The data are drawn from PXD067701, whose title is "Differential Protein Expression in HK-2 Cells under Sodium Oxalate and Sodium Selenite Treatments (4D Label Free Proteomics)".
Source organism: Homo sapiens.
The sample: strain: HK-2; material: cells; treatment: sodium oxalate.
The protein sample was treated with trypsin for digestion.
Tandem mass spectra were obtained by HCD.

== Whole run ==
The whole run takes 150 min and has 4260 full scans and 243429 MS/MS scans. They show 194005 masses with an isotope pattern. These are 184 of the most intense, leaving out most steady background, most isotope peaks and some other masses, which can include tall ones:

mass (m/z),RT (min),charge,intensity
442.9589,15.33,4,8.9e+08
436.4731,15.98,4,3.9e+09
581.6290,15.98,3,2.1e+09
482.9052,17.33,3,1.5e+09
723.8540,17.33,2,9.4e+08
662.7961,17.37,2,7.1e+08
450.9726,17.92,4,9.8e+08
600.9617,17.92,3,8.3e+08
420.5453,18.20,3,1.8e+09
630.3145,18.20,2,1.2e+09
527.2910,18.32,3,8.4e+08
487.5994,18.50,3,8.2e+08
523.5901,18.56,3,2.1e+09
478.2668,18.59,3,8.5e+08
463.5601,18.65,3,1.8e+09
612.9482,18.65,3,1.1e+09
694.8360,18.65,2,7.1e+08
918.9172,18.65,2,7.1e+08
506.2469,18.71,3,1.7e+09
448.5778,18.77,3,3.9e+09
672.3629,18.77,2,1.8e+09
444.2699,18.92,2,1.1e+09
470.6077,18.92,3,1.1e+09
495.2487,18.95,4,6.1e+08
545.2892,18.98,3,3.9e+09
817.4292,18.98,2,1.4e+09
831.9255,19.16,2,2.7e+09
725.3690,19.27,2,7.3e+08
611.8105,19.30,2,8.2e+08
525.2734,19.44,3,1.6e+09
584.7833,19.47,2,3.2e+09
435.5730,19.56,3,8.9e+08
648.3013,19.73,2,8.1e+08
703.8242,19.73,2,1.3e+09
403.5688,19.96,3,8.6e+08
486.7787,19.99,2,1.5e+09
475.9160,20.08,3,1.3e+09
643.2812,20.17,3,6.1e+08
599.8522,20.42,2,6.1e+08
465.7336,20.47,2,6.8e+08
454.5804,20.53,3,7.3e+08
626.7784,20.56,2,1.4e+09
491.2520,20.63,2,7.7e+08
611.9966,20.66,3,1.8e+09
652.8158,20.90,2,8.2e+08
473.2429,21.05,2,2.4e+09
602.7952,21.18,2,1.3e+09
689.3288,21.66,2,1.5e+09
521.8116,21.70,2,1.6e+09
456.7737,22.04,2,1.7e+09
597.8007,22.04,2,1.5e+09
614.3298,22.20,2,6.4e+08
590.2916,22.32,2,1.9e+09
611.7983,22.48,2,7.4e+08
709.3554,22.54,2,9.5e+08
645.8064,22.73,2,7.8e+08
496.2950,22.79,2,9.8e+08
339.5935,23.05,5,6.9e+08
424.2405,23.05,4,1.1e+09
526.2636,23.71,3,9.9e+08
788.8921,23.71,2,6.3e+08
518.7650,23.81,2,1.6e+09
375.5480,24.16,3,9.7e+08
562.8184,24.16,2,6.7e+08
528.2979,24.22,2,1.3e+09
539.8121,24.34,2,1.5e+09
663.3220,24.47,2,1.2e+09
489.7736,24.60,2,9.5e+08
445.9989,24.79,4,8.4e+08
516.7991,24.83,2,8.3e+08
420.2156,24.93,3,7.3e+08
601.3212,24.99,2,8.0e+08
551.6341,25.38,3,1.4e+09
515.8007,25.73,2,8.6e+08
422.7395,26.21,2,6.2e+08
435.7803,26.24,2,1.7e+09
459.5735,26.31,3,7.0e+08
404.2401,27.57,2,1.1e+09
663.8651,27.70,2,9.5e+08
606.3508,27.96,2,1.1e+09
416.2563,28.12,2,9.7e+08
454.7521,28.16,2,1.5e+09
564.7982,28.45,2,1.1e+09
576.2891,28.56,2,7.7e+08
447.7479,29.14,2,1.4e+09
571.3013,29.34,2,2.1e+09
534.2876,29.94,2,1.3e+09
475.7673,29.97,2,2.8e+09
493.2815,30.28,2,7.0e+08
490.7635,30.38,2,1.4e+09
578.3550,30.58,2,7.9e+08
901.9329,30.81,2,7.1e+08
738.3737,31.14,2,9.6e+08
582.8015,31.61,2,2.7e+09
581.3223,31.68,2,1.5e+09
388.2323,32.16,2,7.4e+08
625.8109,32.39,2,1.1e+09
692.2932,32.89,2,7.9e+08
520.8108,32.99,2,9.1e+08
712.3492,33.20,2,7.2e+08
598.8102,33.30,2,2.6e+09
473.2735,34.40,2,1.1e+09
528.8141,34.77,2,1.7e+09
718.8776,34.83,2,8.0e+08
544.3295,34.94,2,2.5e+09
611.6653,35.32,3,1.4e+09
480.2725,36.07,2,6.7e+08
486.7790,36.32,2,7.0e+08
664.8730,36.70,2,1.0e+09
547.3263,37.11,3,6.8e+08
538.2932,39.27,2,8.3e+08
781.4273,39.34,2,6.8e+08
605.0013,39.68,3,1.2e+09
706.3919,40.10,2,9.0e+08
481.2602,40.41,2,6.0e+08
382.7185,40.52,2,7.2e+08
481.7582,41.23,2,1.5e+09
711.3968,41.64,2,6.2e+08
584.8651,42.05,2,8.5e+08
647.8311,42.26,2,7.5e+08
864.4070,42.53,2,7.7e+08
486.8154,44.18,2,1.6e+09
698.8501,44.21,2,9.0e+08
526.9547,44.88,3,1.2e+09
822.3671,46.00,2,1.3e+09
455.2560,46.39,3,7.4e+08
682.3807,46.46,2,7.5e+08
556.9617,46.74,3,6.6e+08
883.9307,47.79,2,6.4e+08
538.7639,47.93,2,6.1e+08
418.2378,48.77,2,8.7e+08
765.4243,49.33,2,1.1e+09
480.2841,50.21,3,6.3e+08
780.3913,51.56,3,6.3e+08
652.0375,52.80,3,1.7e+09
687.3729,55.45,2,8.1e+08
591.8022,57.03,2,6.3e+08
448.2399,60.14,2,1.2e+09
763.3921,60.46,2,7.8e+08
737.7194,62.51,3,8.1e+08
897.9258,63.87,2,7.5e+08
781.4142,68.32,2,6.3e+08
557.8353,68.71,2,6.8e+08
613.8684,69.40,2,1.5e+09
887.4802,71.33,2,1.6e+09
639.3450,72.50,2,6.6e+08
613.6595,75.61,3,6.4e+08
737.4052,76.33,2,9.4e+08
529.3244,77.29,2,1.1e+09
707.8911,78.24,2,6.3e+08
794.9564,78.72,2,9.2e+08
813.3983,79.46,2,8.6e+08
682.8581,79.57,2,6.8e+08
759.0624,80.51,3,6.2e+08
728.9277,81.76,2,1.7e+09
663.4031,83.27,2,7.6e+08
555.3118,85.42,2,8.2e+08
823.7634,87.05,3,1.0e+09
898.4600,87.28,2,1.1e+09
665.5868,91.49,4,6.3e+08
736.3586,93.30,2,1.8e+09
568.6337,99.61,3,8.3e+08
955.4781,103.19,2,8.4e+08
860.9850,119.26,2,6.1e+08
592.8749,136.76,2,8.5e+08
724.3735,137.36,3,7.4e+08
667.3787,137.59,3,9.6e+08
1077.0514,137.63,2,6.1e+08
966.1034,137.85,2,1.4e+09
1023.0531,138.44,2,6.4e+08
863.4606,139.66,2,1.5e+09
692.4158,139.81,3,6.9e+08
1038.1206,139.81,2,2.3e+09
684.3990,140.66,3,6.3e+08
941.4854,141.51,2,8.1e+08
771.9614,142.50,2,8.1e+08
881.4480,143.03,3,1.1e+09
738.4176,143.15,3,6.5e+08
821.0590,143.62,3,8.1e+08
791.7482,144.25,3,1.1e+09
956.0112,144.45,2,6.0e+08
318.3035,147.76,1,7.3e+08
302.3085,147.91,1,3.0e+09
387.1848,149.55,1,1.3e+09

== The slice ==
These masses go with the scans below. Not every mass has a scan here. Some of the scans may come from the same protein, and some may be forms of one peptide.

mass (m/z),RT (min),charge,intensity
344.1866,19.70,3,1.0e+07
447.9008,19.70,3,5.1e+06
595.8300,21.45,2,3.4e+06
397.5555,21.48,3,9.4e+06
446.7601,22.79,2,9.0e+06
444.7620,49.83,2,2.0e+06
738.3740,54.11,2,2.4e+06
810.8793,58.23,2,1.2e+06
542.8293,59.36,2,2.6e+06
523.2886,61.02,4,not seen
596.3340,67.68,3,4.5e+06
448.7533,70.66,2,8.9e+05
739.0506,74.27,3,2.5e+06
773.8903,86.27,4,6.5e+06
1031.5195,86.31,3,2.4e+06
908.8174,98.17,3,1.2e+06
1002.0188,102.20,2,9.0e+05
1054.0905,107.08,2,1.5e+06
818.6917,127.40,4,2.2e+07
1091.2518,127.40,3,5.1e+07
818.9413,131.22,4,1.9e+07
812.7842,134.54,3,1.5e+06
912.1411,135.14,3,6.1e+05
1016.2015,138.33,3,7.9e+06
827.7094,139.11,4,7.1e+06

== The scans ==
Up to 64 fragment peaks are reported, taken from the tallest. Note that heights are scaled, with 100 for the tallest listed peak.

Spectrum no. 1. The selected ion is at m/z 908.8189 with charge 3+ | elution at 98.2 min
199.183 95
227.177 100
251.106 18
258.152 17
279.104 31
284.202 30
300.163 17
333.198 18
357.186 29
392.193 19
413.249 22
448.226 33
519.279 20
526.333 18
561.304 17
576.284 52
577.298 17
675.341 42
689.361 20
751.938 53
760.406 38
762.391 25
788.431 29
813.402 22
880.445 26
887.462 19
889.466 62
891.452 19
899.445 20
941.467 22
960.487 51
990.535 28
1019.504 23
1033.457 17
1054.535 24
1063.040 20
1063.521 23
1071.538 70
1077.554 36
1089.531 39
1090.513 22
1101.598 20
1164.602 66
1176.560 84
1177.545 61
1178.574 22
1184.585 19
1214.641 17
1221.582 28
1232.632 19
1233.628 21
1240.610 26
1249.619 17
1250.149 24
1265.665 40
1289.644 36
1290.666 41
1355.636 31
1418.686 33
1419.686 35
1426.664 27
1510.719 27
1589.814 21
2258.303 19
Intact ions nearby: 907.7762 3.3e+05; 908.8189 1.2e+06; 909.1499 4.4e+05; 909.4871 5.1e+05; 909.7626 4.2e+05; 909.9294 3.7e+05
Rank 1: LLLQDPGNHLINMTSSTTLNLSADR - probable, 90%
Source protein: Ubiquitin conjugation factor E4 A (UBE4A, Q14139)
What each peak is: {"227.18": "b(2)", "199.18": "a(2)", "1071.54": "y(20)(2+)", "1164.60": "y(11)", "889.47": "y(8)", "960.49": "b(18)-NH3(2+)", "675.34": "y(6)", "1077.55": "y(10)", "788.43": "y(7)", "990.54": "y(9)", "1510.72": "y(14)", "1240.61": "y(23)-H2O(2+)", "1101.60": "b(10)", "1063.04": "y(20)-NH3(2+)", "1184.59": "y(22)-NH3(2+)", "1249.62": "y(23)(2+)", "561.30": "y(5)"}

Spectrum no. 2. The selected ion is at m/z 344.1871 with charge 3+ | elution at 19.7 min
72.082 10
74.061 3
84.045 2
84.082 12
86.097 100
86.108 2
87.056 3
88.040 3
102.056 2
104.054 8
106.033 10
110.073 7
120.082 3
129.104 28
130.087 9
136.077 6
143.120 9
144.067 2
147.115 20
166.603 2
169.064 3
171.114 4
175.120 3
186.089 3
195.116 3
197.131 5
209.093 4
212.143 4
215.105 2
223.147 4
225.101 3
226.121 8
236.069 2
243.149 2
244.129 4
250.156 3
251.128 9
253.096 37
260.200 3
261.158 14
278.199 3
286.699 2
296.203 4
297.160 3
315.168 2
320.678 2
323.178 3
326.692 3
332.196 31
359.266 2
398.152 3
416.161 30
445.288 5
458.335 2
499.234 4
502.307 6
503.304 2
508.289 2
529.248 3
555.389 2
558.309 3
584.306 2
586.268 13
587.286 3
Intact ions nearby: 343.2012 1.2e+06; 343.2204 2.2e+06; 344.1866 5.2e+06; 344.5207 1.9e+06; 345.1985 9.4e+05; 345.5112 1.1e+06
Rank 1: DHYLGLANK - secure, 99%
Source protein: Reticulon-4 (RTN4, Q9NQC3)
What each peak is: {"86.10": "immonium L/I", "253.10": "b(2)", "332.20": "y(3)", "416.16": "b(3)", "129.10": "y(1)-H2O", "147.12": "y(1)", "261.16": "y(2)", "586.27": "b(5)", "84.08": "immonium K-NH3", "130.09": "y(1)-NH3", "143.12": "int. LG-CO", "110.07": "immonium H", "502.31": "y(5)", "136.08": "immonium Y", "244.13": "y(2)-NH3", "171.11": "int. LG", "223.15": "y(4)(2+)", "529.25": "b(4)", "398.15": "b(3)-H2O", "87.06": "immonium N", "186.09": "int. AN", "74.06": "y(1)(2+)", "88.04": "a(1)", "225.10": "a(2)", "243.15": "y(2)-H2O", "315.17": "y(3)-NH3", "166.60": "y(3)(2+)"}

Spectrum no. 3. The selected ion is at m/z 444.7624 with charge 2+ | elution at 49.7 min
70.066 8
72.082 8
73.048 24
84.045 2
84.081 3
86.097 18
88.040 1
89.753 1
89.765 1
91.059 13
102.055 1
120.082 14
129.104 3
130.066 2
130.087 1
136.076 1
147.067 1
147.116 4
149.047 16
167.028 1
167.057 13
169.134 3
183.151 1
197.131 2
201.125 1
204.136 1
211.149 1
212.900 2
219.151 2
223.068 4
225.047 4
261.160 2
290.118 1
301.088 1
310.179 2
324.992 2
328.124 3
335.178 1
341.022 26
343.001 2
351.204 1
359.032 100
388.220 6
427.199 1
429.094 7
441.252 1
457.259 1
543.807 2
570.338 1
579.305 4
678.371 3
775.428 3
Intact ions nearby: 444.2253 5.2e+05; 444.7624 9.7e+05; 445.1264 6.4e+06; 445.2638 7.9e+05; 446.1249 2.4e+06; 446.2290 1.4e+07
Rank 1: IPVMLMGK - probable, 95%
Source protein: Adenosine 3'-phospho 5'-phosphosulfate transporter 1 (SLC35B2, Q8TB61)
What each peak is: {"86.10": "immonium L/I", "72.08": "immonium V", "70.07": "immonium P", "388.22": "y(7)(2+)", "579.31": "y(5)", "147.12": "y(1)", "129.10": "y(1)-H2O", "775.43": "y(7)", "84.08": "immonium K-NH3", "678.37": "y(6)", "130.09": "y(1)-NH3", "204.14": "y(2)", "183.15": "a(2)", "335.18": "y(3)", "441.25": "b(4)", "211.15": "b(2)"}

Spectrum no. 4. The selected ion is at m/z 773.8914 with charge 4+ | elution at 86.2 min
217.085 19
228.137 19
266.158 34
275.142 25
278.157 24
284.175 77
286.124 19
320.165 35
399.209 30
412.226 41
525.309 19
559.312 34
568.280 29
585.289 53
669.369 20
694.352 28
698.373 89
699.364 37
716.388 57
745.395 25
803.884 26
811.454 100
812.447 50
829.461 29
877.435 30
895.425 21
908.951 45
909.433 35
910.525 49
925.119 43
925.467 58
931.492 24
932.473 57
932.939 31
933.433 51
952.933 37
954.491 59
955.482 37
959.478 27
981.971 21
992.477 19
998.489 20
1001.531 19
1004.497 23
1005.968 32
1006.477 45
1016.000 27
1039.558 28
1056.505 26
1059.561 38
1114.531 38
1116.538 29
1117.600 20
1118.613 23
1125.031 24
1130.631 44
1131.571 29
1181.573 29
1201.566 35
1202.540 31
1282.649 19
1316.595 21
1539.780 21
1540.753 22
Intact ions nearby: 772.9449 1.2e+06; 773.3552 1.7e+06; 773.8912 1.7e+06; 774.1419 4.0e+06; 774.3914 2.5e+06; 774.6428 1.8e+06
Rank 1: TAFPSVQINTEEHVDAADQEVILWDHK - probable, 90%
Source protein: Golgi-resident adenosine 3',5'-bisphosphate 3'-phosphatase (BPNT2, Q9NX62)
What each peak is: {"811.45": "y(6)", "698.37": "y(5)", "284.18": "y(2)", "585.29": "y(4)", "910.53": "y(7)", "925.12": "y(24)(3+)", "412.23": "int. PSVQ", "1059.56": "b(10)", "320.17": "b(3)", "399.21": "b(4)-H2O", "1116.54": "y(19)-NH3(2+)", "1181.57": "y(20)(2+)", "1039.56": "y(8)", "1125.03": "y(19)(2+)", "1539.78": "y(13)", "525.31": "int. PSVQI", "1282.65": "y(10)"}

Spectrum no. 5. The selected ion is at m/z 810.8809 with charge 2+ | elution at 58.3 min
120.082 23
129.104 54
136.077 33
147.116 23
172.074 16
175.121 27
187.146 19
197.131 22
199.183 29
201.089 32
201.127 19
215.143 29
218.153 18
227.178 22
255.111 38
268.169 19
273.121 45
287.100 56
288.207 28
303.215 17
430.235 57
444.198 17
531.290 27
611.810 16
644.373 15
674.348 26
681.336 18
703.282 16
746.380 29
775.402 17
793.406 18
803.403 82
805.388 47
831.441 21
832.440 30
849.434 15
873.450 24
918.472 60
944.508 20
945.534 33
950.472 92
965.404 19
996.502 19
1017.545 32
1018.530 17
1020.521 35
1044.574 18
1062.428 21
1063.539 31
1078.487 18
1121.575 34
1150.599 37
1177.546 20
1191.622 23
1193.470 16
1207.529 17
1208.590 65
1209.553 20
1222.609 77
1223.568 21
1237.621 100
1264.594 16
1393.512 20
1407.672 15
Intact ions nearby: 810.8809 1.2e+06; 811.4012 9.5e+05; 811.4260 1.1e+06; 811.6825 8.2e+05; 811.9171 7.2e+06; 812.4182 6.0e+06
Rank 1: SGDPSC[Carbamidomethyl]VIMQNWAR - probable, 90%
Source protein: Spliceosome associated factor 3, U4/U6 recycling protein (SART3, Q15020)
What each peak is: {"918.47": "y(7)", "805.39": "y(6)", "1017.55": "y(8)", "175.12": "y(1)", "674.35": "y(5)", "681.34": "y(11)(2+)", "703.28": "b(7)"}

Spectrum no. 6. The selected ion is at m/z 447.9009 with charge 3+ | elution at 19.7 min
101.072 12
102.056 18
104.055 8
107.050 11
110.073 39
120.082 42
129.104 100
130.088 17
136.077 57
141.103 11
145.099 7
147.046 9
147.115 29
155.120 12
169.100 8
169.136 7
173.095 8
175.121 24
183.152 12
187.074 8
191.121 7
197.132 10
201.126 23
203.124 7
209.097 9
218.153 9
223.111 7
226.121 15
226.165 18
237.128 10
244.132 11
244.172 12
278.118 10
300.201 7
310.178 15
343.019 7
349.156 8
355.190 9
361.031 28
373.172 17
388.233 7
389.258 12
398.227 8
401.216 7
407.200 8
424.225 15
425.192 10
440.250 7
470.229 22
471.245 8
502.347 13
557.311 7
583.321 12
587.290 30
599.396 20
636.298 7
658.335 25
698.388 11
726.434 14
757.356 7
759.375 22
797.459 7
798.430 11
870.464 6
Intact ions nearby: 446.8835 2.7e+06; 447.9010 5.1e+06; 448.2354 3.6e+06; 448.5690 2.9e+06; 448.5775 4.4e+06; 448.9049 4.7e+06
Rank 1: DKEPLTAYNYK - secure, 99%
Source protein: Multiple inositol polyphosphate phosphatase 1 (MINPP1, Q9UNW1)
What each peak is: {"129.10": "y(1)-H2O", "136.08": "immonium Y", "587.29": "y(4)", "147.12": "y(1)", "658.34": "y(5)", "470.23": "b(4)", "759.38": "y(6)", "102.06": "immonium E", "130.09": "y(1)-NH3", "373.17": "b(3)", "424.23": "y(3)", "310.18": "y(2)", "226.12": "b(2)-H2O", "583.32": "b(5)", "244.13": "b(2)", "407.20": "y(3)-NH3", "349.16": "int. AYN"}

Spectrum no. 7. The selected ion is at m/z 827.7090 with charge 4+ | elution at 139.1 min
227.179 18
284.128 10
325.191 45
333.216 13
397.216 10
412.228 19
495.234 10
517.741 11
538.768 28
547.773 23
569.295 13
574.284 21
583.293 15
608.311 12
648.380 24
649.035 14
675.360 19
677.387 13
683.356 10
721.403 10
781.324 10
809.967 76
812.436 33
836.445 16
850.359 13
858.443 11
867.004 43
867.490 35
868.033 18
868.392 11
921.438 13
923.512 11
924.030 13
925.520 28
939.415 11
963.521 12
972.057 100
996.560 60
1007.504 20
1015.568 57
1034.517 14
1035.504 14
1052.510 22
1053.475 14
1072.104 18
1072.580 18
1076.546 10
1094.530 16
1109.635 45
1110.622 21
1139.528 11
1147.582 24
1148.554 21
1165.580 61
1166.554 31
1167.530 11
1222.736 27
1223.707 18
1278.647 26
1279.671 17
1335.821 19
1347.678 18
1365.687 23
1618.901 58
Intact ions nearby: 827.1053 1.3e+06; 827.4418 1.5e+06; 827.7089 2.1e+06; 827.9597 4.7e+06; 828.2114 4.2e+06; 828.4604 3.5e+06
Rank 1: LLGTQHGEGNSALSPLNPGELLIALHNIDSVK - secure, 99%
Source protein: Symplekin (SYMPK, Q92797)
What each peak is: {"972.06": "y(18)(2+)", "809.97": "y(15)(2+)", "1165.58": "b(12)", "996.56": "y(9)", "1618.90": "y(15)", "1015.57": "y(19)(2+)", "1109.64": "y(10)", "325.19": "int. PLN", "867.00": "y(16)(2+)", "812.44": "y(7)", "538.77": "b(11)-H2O(2+)", "925.52": "y(8)", "1222.74": "y(11)", "1278.65": "b(13)", "648.38": "y(18)(3+)", "547.77": "b(11)(2+)", "1365.69": "b(14)", "1148.55": "b(12)-NH3", "574.28": "b(12)-H2O(2+)", "1007.50": "b(10)", "675.36": "y(6)", "1335.82": "y(12)", "1347.68": "b(14)-H2O", "227.18": "b(2)", "1072.10": "y(20)(2+)", "836.45": "b(8)", "1094.53": "b(11)", "583.29": "b(12)(2+)", "1034.52": "b(21)-H2O(2+)", "333.22": "y(3)", "677.39": "y(19)(3+)", "608.31": "int. PLNPGE", "963.52": "y(18)-NH3(2+)", "923.51": "y(17)(2+)", "495.23": "b(10)-H2O(2+)", "284.13": "int. PGE", "683.36": "b(14)(2+)"}

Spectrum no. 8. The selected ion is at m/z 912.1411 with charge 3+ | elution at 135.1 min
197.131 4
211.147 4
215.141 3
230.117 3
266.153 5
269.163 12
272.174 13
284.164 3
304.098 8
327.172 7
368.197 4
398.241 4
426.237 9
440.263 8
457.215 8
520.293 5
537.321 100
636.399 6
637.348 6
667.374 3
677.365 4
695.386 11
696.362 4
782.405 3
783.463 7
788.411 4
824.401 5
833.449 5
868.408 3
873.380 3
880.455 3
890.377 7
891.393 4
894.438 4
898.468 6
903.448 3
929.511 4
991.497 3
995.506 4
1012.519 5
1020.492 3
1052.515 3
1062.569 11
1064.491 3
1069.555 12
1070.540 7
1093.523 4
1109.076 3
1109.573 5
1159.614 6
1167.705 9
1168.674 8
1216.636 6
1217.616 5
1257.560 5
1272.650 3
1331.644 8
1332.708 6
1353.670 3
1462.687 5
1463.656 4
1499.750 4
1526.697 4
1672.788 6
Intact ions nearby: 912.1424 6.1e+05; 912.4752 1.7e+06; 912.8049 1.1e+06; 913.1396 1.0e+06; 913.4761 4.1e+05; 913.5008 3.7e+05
Rank 1: SAAPVPTAPAAGAPLMDFGNDFVPPAPR - secure, 99%
Source protein: Reticulon-4 (RTN4, Q9NQC3)
What each peak is: {"537.32": "y(5)", "272.17": "y(2)", "269.16": "y(5)(2+)", "1069.56": "y(10)", "695.39": "b(8)", "1062.57": "b(13)", "426.24": "b(5)", "440.26": "y(4)", "1331.64": "y(12)", "457.22": "int. PLMD", "327.17": "b(4)", "783.46": "y(7)", "1216.64": "y(11)", "636.40": "y(6)", "1672.79": "y(15)", "1159.61": "b(14)", "898.47": "y(8)", "1462.69": "y(13)", "520.29": "y(5)-NH3", "1012.52": "y(9)", "266.15": "int. PPA", "197.13": "int. PV", "211.15": "int. PL", "398.24": "a(5)", "995.51": "y(9)-NH3", "368.20": "int. PAAGA", "677.37": "b(8)-H2O", "1052.52": "y(10)-NH3", "230.12": "b(3)", "1020.49": "y(20)(2+)", "880.46": "y(8)-H2O"}

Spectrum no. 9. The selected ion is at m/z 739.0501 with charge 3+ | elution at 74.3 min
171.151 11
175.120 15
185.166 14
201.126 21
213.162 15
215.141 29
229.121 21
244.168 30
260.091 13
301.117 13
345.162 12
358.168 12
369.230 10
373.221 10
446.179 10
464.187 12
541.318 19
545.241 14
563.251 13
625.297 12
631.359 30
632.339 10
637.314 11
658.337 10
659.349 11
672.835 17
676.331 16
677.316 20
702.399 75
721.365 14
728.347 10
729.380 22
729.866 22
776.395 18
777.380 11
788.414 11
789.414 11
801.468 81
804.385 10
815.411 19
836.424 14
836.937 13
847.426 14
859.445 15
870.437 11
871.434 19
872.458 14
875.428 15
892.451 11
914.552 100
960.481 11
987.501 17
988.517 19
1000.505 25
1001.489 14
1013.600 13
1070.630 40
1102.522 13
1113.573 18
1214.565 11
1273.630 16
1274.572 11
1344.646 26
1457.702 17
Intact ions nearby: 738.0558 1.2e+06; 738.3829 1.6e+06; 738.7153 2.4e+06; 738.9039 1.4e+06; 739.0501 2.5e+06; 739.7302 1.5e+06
Rank 1: unassigned

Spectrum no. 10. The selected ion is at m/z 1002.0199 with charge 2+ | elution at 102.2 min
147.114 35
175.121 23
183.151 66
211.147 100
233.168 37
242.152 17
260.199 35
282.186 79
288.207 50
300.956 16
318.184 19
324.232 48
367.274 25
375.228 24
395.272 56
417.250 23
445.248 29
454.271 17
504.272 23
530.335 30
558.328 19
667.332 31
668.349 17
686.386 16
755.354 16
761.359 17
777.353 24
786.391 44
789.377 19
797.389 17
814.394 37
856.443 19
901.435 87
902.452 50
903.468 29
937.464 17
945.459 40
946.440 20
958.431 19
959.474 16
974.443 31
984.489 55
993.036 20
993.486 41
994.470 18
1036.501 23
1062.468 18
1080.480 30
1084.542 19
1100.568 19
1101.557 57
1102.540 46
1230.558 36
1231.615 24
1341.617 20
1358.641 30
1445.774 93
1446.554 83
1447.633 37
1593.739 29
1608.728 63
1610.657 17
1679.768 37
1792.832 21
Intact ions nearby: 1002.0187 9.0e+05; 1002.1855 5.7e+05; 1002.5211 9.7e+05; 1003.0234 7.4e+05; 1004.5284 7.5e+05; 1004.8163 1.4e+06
Rank 1: LPLAYSQETVSFYEDLK - secure, 99%
Source protein: Multiple inositol polyphosphate phosphatase 1 (MINPP1, Q9UNW1)
What each peak is: {"211.15": "b(2)", "901.44": "y(7)", "183.15": "a(2)", "1608.73": "y(13)", "1101.56": "y(9)", "395.27": "b(4)", "902.45": "b(8)", "324.23": "b(3)", "993.49": "parent-NH3(2+)", "945.46": "y(16)(2+)", "1679.77": "y(14)", "814.39": "y(6)", "147.11": "y(1)", "260.20": "y(2)", "667.33": "y(5)", "1358.64": "y(11)", "530.34": "a(5)", "445.25": "int. PLAY", "367.27": "a(4)", "375.23": "y(3)", "504.27": "y(4)", "1792.83": "y(15)", "1341.62": "y(11)-NH3", "558.33": "b(5)"}

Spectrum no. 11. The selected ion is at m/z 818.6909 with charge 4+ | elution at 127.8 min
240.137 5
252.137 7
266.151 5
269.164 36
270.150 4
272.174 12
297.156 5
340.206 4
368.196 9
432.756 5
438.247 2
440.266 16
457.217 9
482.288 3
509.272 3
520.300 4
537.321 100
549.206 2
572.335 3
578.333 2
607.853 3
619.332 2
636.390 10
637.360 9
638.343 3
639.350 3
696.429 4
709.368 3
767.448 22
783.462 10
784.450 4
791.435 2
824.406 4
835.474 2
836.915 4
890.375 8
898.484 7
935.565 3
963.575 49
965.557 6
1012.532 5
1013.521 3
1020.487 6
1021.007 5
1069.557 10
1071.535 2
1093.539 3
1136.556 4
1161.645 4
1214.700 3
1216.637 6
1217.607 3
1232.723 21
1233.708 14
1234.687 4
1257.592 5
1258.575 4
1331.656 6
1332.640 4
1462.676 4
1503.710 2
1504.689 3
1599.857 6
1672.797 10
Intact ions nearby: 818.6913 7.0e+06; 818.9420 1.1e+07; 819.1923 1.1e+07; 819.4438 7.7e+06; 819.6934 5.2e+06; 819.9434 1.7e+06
Compared with scan 8, the neutral mass is about 537.33 Da heavier. Recurring here: scan 8's y(6), y(7), y(8), y(9), y(10), y(11), y(12) and y(13). Shifted by that mass: scan 8's b(3) to 767.45 (b(9) here), b(5) to 963.58 (b(11) here), b(8) to 1232.72 (b(14) here).
Rank 1: KPAAGLSAAPVPTAPAAGAPLMDFGNDFVPPAPR - probable, 90%
Source protein: Reticulon-4 (RTN4, Q9NQC3)
What each peak is: {"537.32": "y(5)", "963.58": "b(11)", "269.16": "y(5)(2+)", "767.45": "b(9)", "1232.72": "b(14)", "440.27": "y(4)", "272.17": "y(2)", "636.39": "y(6)", "1069.56": "y(10)", "783.46": "y(7)", "457.22": "int. PLMD", "368.20": "int. PAAGA", "252.14": "int. PTA-H2O", "898.48": "y(8)", "1216.64": "y(11)", "1331.66": "y(12)", "266.15": "int. PPA", "240.14": "int. PAA", "432.76": "b(10)(2+)", "1012.53": "y(9)", "520.30": "y(5)-NH3", "836.92": "y(15)(2+)", "270.15": "int. PTA", "1462.68": "y(13)", "607.85": "b(14)-H2O(2+)", "572.34": "b(13)-H2O(2+)", "1214.70": "b(14)-H2O", "482.29": "b(11)(2+)"}

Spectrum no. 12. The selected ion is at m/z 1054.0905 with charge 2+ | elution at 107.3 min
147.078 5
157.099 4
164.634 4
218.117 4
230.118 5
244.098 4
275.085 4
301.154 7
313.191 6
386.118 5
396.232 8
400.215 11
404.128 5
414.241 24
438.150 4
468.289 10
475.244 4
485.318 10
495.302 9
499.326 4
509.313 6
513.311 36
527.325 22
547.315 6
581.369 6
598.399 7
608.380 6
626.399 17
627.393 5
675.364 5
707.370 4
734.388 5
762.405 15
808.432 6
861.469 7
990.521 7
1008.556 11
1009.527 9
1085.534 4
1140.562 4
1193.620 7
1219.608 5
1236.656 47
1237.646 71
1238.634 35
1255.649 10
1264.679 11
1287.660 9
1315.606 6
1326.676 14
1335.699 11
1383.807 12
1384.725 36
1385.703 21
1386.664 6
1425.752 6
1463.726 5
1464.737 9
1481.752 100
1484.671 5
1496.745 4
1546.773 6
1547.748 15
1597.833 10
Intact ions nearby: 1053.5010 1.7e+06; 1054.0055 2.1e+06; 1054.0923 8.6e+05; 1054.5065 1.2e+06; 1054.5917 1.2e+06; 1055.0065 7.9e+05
Rank 1: VTGAALIPPPGGTSLTSLGQAAQ - probable, 90%
Source protein: NADH dehydrogenase [ubiquinone] 1 alpha subcomplex assembly factor 3 (NDUFAF3, Q9BU61)
What each peak is: {"1481.75": "y(16)", "513.31": "b(6)", "1384.73": "y(15)", "626.40": "b(7)", "400.22": "b(5)", "485.32": "a(6)", "1287.66": "y(14)", "1464.74": "y(16)-NH3", "495.30": "b(6)-H2O", "301.15": "int. TGAA", "598.40": "a(7)", "608.38": "b(7)-H2O", "313.19": "int. GAAL", "1463.73": "y(16)-H2O", "147.08": "y(1)", "230.12": "int. TGA", "218.12": "y(2)"}

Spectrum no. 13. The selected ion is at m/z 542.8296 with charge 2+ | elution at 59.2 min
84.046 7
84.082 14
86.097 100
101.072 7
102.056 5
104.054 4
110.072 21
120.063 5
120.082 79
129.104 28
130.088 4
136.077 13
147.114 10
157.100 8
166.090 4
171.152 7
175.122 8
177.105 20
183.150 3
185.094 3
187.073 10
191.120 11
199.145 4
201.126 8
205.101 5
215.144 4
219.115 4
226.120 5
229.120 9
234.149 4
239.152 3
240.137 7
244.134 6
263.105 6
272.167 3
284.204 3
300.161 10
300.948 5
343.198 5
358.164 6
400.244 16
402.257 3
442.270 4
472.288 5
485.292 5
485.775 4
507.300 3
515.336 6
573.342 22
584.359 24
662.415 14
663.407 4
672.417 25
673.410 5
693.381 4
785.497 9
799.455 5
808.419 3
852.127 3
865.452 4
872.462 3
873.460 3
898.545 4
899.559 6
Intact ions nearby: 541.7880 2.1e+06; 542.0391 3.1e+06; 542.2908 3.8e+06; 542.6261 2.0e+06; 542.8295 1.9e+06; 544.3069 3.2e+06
Rank 1: EGLIVTLSPR - secure, 99%
Source protein: Symplekin (SYMPK, Q92797)
What each peak is: {"86.10": "immonium L/I", "672.42": "y(6)", "573.34": "y(5)", "300.16": "b(3)", "187.07": "b(2)", "785.50": "y(7)", "175.12": "y(1)", "84.05": "immonium E-H2O", "102.06": "a(1)", "472.29": "y(4)", "272.17": "y(2)"}

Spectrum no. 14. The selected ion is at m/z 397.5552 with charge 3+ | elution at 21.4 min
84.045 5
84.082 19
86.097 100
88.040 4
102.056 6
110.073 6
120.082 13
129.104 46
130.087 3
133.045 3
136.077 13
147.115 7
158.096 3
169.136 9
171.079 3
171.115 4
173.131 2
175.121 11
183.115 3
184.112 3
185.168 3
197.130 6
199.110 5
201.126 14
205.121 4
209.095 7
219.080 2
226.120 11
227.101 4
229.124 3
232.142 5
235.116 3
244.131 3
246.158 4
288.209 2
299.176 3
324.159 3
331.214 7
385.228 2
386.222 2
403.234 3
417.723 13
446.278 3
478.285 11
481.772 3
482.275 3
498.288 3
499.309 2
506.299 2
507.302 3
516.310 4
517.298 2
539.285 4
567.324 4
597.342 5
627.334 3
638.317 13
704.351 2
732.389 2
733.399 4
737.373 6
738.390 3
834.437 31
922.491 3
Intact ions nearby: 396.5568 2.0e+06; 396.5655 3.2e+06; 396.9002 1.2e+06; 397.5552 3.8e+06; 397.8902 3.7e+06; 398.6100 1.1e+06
Rank 1: IDKPVC[Carbamidomethyl]FVGR - secure, 99%
Source protein: Replication protein A 14 kDa subunit (RPA3, P35244)
What each peak is: {"86.10": "immonium L/I", "834.44": "y(7)", "84.08": "immonium K-NH3", "201.13": "a(2)", "417.72": "y(7)(2+)", "638.32": "y(5)", "120.08": "immonium F", "478.29": "y(4)", "175.12": "y(1)", "169.14": "int. PV-CO", "331.21": "y(3)", "197.13": "int. PV", "232.14": "y(2)", "539.29": "y(9)(2+)", "88.04": "immonium D", "229.12": "b(2)", "133.05": "immonium C(cam)", "158.10": "y(1)-NH3", "482.28": "y(8)(2+) iso1", "244.13": "int. DK", "481.77": "y(8)(2+)"}

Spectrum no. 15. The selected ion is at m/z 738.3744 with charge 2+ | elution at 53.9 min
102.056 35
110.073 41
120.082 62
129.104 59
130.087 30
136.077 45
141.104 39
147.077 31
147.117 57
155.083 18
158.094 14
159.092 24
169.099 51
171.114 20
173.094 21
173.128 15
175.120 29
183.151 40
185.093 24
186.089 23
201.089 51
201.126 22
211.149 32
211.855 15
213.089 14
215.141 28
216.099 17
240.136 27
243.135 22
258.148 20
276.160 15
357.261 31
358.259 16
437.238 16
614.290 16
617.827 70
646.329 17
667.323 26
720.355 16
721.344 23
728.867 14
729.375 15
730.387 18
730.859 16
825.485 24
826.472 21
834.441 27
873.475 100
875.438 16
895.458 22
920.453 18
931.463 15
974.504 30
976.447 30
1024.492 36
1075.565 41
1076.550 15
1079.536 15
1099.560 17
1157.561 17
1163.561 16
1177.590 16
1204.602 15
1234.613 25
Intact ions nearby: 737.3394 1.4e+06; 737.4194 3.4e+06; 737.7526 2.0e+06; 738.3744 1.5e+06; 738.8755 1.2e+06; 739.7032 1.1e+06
Rank 1: EAAETTPMWQALK - probable, 85% or something else - outside chance, 15%
Source protein: Adenosine 3'-phospho 5'-phosphosulfate transporter 1 (SLC35B2, Q8TB61)
What each peak is: {"873.48": "y(7)", "129.10": "y(1)-H2O", "201.09": "b(2)", "1075.57": "y(9)", "102.06": "a(1)", "974.50": "y(8)", "130.09": "y(1)-NH3", "159.09": "immonium W", "173.09": "a(2)", "437.24": "y(7)(2+)", "1204.60": "y(10)"}

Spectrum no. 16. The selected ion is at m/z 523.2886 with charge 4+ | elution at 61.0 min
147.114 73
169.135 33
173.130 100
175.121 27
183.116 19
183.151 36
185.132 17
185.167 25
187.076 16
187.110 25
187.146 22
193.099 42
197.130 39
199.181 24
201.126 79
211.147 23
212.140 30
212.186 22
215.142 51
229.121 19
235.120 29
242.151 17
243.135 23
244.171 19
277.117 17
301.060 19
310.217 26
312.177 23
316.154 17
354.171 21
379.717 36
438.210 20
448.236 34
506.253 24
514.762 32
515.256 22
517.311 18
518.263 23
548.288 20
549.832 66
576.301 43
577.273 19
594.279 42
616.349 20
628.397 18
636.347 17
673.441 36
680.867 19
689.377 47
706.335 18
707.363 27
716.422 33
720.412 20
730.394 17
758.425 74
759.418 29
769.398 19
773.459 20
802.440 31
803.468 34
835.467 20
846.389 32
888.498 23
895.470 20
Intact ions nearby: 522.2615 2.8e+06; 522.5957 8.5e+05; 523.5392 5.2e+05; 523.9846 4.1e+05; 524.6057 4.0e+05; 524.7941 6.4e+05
Rank 1: ITESSLVEITEHKDFTLK - probable, 90%
Source protein: Protein SCAF11 (SCAF11, Q99590)
What each peak is: {"147.11": "y(1)", "215.14": "b(2)", "197.13": "b(2)-H2O", "312.18": "y(5)(2+)", "888.50": "y(7)", "187.15": "a(2)", "616.35": "y(10)(2+)", "680.87": "y(11)(2+)", "730.39": "b(7)"}

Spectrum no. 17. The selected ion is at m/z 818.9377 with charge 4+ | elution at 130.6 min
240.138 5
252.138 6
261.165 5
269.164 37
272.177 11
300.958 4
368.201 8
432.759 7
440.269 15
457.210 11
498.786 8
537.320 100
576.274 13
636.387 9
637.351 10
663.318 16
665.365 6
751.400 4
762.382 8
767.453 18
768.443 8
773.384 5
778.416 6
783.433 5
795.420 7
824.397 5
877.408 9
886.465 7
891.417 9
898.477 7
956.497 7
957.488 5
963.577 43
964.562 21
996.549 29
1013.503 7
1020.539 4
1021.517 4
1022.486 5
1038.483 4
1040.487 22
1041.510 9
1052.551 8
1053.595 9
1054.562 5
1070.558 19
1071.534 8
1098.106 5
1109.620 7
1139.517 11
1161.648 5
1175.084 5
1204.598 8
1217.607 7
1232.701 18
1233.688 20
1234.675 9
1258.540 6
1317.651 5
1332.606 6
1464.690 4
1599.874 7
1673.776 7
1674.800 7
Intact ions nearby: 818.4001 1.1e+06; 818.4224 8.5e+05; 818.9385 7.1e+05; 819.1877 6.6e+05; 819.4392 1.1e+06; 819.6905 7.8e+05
Compared with scan 11, this peptide measures about 0.99 Da heavier. The peaks in common include that scan's b(11), b(14), y(2), y(4), y(5), y(5)(2+), y(6) and y(8). Shifted by that mass: scan 11's y(9) to 1013.50, y(11) to 1217.61.
Rank 1: KPAAGLSAAPVPTAPAAGAPLMDFGN[Deamidated]DFVPPAPR - probable, 85% or something else - outside chance, 15%
Source protein: Reticulon-4 (RTN4, Q9NQC3)
What each peak is: {"537.32": "y(5)", "963.58": "b(11)", "269.16": "y(5)(2+)", "767.45": "b(9)", "1232.70": "b(14)", "440.27": "y(4)", "272.18": "y(2)", "636.39": "y(6)", "1217.61": "y(11)", "898.48": "y(8)", "1599.87": "b(19)", "1673.78": "y(15)", "432.76": "b(10)(2+)", "1013.50": "y(9)", "1332.61": "y(12)", "261.17": "b(6)-NH3(2+)", "240.14": "int. PAA", "1161.65": "b(13)"}

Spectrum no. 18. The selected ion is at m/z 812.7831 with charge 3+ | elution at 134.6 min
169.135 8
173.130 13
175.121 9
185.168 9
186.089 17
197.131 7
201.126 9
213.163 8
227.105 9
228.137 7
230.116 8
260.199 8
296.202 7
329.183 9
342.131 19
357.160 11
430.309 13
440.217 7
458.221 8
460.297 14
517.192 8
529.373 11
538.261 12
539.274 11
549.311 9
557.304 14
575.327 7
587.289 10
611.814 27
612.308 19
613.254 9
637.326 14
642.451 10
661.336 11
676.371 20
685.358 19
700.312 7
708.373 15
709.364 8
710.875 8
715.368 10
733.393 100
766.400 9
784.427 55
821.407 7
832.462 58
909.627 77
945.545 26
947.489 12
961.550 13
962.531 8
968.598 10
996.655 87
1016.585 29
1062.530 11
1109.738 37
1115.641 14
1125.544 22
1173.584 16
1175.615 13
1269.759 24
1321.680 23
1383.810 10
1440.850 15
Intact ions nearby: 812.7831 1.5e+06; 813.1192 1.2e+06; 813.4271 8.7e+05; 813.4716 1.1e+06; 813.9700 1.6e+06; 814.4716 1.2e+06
Rank 1: TGAVEVQVPEDPVVALVGTDATLR - secure, 99%
Source protein: CD276 antigen (CD276, Q5ZPR3)
What each peak is: {"733.39": "y(7)", "832.46": "y(8)", "784.43": "b(8)", "1016.59": "y(10)", "945.55": "y(9)", "1321.68": "b(13)", "1125.54": "b(11)", "676.37": "y(6)", "342.13": "int. PED", "685.36": "b(7)", "637.33": "int. PEDPVV", "1115.64": "y(11)", "460.30": "y(4)", "557.30": "b(6)", "185.17": "int. LV-CO", "227.11": "int. PE", "175.12": "y(1)", "329.18": "b(4)", "213.16": "int. LV", "169.14": "int. VP-CO", "230.12": "b(3)", "197.13": "int. VP", "440.22": "b(5)-H2O", "296.20": "int. PVV", "228.14": "int. VQ", "575.33": "y(5)"}

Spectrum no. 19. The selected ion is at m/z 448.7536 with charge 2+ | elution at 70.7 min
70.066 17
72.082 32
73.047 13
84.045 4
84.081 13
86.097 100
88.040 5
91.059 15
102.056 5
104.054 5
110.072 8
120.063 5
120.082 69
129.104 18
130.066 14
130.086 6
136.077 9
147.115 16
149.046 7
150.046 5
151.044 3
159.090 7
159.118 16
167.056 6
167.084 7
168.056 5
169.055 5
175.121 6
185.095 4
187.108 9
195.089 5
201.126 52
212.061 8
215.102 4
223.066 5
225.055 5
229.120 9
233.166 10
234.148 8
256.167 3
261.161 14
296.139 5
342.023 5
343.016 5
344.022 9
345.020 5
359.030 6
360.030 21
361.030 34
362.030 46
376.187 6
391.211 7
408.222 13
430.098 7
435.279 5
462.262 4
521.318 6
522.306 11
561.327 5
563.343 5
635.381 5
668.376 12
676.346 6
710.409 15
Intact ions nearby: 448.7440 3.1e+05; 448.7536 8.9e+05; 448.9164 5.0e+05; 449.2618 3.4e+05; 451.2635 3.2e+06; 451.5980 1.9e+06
Rank 1: no confident match

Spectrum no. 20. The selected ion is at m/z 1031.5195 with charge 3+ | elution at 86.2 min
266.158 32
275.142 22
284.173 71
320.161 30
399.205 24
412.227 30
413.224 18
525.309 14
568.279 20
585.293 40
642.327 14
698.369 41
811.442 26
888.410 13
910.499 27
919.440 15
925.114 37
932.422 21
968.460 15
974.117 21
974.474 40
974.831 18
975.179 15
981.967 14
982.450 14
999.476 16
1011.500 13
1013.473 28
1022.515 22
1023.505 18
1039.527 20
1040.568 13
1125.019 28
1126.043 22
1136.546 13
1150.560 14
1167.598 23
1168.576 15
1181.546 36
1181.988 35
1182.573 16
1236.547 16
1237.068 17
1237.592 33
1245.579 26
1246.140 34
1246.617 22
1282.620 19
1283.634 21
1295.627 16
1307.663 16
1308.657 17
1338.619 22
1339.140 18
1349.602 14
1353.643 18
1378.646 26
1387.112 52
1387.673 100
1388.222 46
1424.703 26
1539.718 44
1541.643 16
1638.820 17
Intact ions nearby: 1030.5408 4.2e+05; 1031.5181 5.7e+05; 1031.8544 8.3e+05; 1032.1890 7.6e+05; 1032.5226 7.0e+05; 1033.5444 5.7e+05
Same neutral mass as scan 4, in a different charge state and at about the same time. The peaks in common include scan 4's b(3), y(2), y(5), y(6), y(19)(2+) and y(24)(3+).
Rank 1: TAFPSVQINTEEHVDAADQEVILWDHK - secure, 99%
Source protein: Golgi-resident adenosine 3',5'-bisphosphate 3'-phosphatase (BPNT2, Q9NX62)
What each peak is: {"284.17": "y(2)", "1539.72": "y(13)", "698.37": "y(5)", "585.29": "b(6)-H2O", "925.11": "y(24)(3+)", "1181.55": "y(20)(2+)", "266.16": "y(2)-H2O", "320.16": "b(3)", "1125.02": "y(19)(2+)", "910.50": "y(7)", "1378.65": "y(24)-NH3(2+)", "811.44": "y(6)", "1245.58": "y(21)(2+)", "1424.70": "y(12)", "399.21": "y(3)", "1167.60": "y(9)", "1338.62": "y(23)(2+)", "1022.52": "y(8)-NH3", "1283.63": "y(10) iso1", "1282.62": "y(10)", "1339.14": "b(24)-NH3(2+)", "1353.64": "y(11)", "1237.07": "y(21)-NH3(2+)", "1638.82": "y(14)", "1150.56": "y(9)-NH3"}

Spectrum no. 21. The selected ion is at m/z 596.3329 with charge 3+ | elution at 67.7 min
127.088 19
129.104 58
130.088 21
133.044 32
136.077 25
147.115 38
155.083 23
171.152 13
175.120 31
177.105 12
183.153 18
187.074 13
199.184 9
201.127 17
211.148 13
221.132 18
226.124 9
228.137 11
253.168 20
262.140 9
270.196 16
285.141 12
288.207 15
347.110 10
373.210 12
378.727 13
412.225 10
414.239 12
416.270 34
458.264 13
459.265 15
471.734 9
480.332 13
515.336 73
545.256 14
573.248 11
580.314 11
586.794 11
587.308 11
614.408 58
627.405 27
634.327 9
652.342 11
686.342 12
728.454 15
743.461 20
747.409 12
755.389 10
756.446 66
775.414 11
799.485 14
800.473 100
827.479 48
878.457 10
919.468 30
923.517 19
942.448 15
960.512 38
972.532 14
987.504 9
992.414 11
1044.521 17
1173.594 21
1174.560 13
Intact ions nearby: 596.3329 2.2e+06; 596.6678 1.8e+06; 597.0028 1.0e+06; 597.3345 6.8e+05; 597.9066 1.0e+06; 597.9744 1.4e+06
Rank 1: LRPLFEAC[Carbamidomethyl]GEVVQIR - secure, 99%
Source protein: Spliceosome associated factor 3, U4/U6 recycling protein (SART3, Q15020)
What each peak is: {"800.47": "y(7)", "515.34": "y(4)", "756.45": "b(6)", "614.41": "y(5)", "827.48": "b(7)", "960.51": "y(8)", "416.27": "y(3)", "133.04": "immonium C(cam)", "175.12": "y(1)", "627.41": "b(5)", "1173.59": "b(10)", "743.46": "y(6)", "253.17": "b(2)-NH3", "127.09": "b(2)-NH3(2+)", "183.15": "int. PL-CO", "1044.52": "b(9)", "270.20": "b(2)", "728.45": "a(6)", "288.21": "y(2)", "211.15": "int. PL", "480.33": "b(4)", "378.73": "b(6)(2+)", "187.07": "int. GE", "414.24": "b(7)(2+)", "228.14": "int. VQ", "587.31": "b(10)(2+)", "987.50": "b(8)"}

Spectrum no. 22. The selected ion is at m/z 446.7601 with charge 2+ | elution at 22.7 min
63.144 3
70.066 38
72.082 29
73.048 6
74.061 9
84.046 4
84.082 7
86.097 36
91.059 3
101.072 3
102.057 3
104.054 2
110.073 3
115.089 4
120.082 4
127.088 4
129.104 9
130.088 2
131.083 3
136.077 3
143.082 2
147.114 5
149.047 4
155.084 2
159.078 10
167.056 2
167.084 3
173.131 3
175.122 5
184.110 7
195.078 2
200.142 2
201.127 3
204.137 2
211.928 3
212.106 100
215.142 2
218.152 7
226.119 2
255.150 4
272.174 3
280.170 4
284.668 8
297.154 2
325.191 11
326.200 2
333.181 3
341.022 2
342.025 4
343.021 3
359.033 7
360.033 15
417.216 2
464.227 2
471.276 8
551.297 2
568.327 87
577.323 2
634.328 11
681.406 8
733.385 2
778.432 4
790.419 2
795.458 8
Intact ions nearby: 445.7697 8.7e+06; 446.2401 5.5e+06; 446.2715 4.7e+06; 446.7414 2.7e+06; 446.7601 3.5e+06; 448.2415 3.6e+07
Rank 1: SLGRGAFGK - probable, 90%
Source protein: Vascular endothelial growth factor receptor 1 (FLT1, P17948)
What each peak is: {"86.10": "immonium L/I", "129.10": "y(1)-H2O", "471.28": "b(5)", "84.08": "immonium K-NH3", "147.11": "y(1)", "120.08": "immonium F", "201.13": "b(2)", "173.13": "a(2)", "204.14": "y(2)", "130.09": "y(1)-NH3"}

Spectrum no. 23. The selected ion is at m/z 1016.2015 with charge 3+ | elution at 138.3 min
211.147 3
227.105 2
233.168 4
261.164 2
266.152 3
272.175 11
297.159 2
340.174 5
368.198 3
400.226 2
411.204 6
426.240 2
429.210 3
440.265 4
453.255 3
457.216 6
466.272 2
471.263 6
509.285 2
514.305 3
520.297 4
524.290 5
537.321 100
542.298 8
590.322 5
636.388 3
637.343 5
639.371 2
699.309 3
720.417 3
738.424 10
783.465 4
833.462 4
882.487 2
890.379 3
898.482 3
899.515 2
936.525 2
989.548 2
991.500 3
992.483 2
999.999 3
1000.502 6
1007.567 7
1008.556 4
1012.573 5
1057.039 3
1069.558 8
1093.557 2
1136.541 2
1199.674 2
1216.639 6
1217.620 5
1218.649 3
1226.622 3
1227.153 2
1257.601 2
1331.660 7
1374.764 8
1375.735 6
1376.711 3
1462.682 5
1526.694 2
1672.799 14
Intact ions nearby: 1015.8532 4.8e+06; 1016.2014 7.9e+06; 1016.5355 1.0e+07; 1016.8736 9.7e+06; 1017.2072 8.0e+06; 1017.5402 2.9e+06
Against scan 11, this peptide measures about 225.15 Da lighter. Shared peaks include that scan's y(5), y(6), y(7), y(8), y(10), y(11), y(12) and y(13). Shifted by that mass: scan 11's b(9) to 542.30 (b(7) here), b(11) to 738.42 (b(9) here), b(14) to 1007.57 (b(12) here).
Rank 1: AAGLSAAPVPTAPAAGAPLMDFGNDFVPPAPR - secure, 99%
Source protein: Reticulon-4 (RTN4, Q9NQC3)
What each peak is: {"537.32": "y(5)", "272.18": "y(2)", "738.42": "b(9)", "542.30": "b(7)", "1374.76": "b(17)", "1069.56": "y(10)", "1331.66": "y(12)", "1007.57": "b(12)", "1216.64": "y(11)", "457.22": "int. PLMD", "471.26": "b(6)", "1462.68": "y(13)", "524.29": "b(7)-H2O", "440.27": "y(4)", "783.47": "y(7)", "520.30": "y(5)-NH3", "211.15": "int. PL", "636.39": "y(6)", "898.48": "y(8)", "266.15": "int. PPA", "453.26": "b(6)-H2O", "514.31": "a(7)", "368.20": "int. PAAGA", "720.42": "b(9)-H2O", "989.55": "b(12)-H2O", "400.23": "b(5)", "297.16": "int. PAAG", "466.27": "int. PVPTA", "936.53": "b(11)"}

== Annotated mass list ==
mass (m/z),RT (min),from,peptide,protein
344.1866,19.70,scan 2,DHYLGLANK,RTN4
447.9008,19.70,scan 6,DKEPLTAYNYK,MINPP1
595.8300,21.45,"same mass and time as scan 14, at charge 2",IDKPVC[Carbamidomethyl]FVGR,RPA3
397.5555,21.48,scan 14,IDKPVC[Carbamidomethyl]FVGR,RPA3
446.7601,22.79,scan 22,SLGRGAFGK,FLT1
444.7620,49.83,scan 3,IPVMLMGK,SLC35B2
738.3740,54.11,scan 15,EAAETTPMWQALK,SLC35B2
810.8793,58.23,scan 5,SGDPSC[Carbamidomethyl]VIMQNWAR,SART3
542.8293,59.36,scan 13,EGLIVTLSPR,SYMPK
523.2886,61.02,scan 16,ITESSLVEITEHKDFTLK,SCAF11
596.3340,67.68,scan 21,LRPLFEAC[Carbamidomethyl]GEVVQIR,SART3
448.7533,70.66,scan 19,no label,-
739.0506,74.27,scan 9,no label,-
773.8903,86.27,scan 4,TAFPSVQINTEEHVDAADQEVILWDHK,BPNT2
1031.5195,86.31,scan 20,TAFPSVQINTEEHVDAADQEVILWDHK,BPNT2
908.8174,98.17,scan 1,LLLQDPGNHLINMTSSTTLNLSADR,UBE4A
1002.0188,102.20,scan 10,LPLAYSQETVSFYEDLK,MINPP1
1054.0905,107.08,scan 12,VTGAALIPPPGGTSLTSLGQAAQ,NDUFAF3
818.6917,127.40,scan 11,KPAAGLSAAPVPTAPAAGAPLMDFGNDFVPPAPR,RTN4
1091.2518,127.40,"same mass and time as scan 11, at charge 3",KPAAGLSAAPVPTAPAAGAPLMDFGNDFVPPAPR,RTN4
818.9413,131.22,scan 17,KPAAGLSAAPVPTAPAAGAPLMDFGN[Deamidated]DFVPPAPR,RTN4
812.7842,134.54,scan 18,TGAVEVQVPEDPVVALVGTDATLR,CD276
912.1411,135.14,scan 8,SAAPVPTAPAAGAPLMDFGNDFVPPAPR,RTN4
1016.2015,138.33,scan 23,AAGLSAAPVPTAPAAGAPLMDFGNDFVPPAPR,RTN4
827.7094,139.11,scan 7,LLGTQHGEGNSALSPLNPGELLIALHNIDSVK,SYMPK

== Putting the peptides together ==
- Scans 2, 8, 11, 17 and 23: 4 peptides of Reticulon-4 (RTN4, Q9NQC3). These scans cover residues 58-91 and 1163-1171 of its 1192 residues.
- Scans 3 and 15: 2 peptides of Adenosine 3'-phospho 5'-phosphosulfate transporter 1 (SLC35B2, Q8TB61). These scans cover residues 99-111 and 221-228 of its 432 residues.
- Scans 5 and 21: 2 peptides of Spliceosome associated factor 3, U4/U6 recycling protein (SART3, Q15020). These scans cover residues 467-480 and 722-736 of its 963 residues.
- Scans 6 and 10: 2 peptides of Multiple inositol polyphosphate phosphatase 1 (MINPP1, Q9UNW1). These scans cover residues 386-396 and 443-459 of its 487 residues.
- Scans 7 and 13: 2 peptides of Symplekin (SYMPK, Q92797). These scans cover residues 188-197 and 925-956 of its 1274 residues.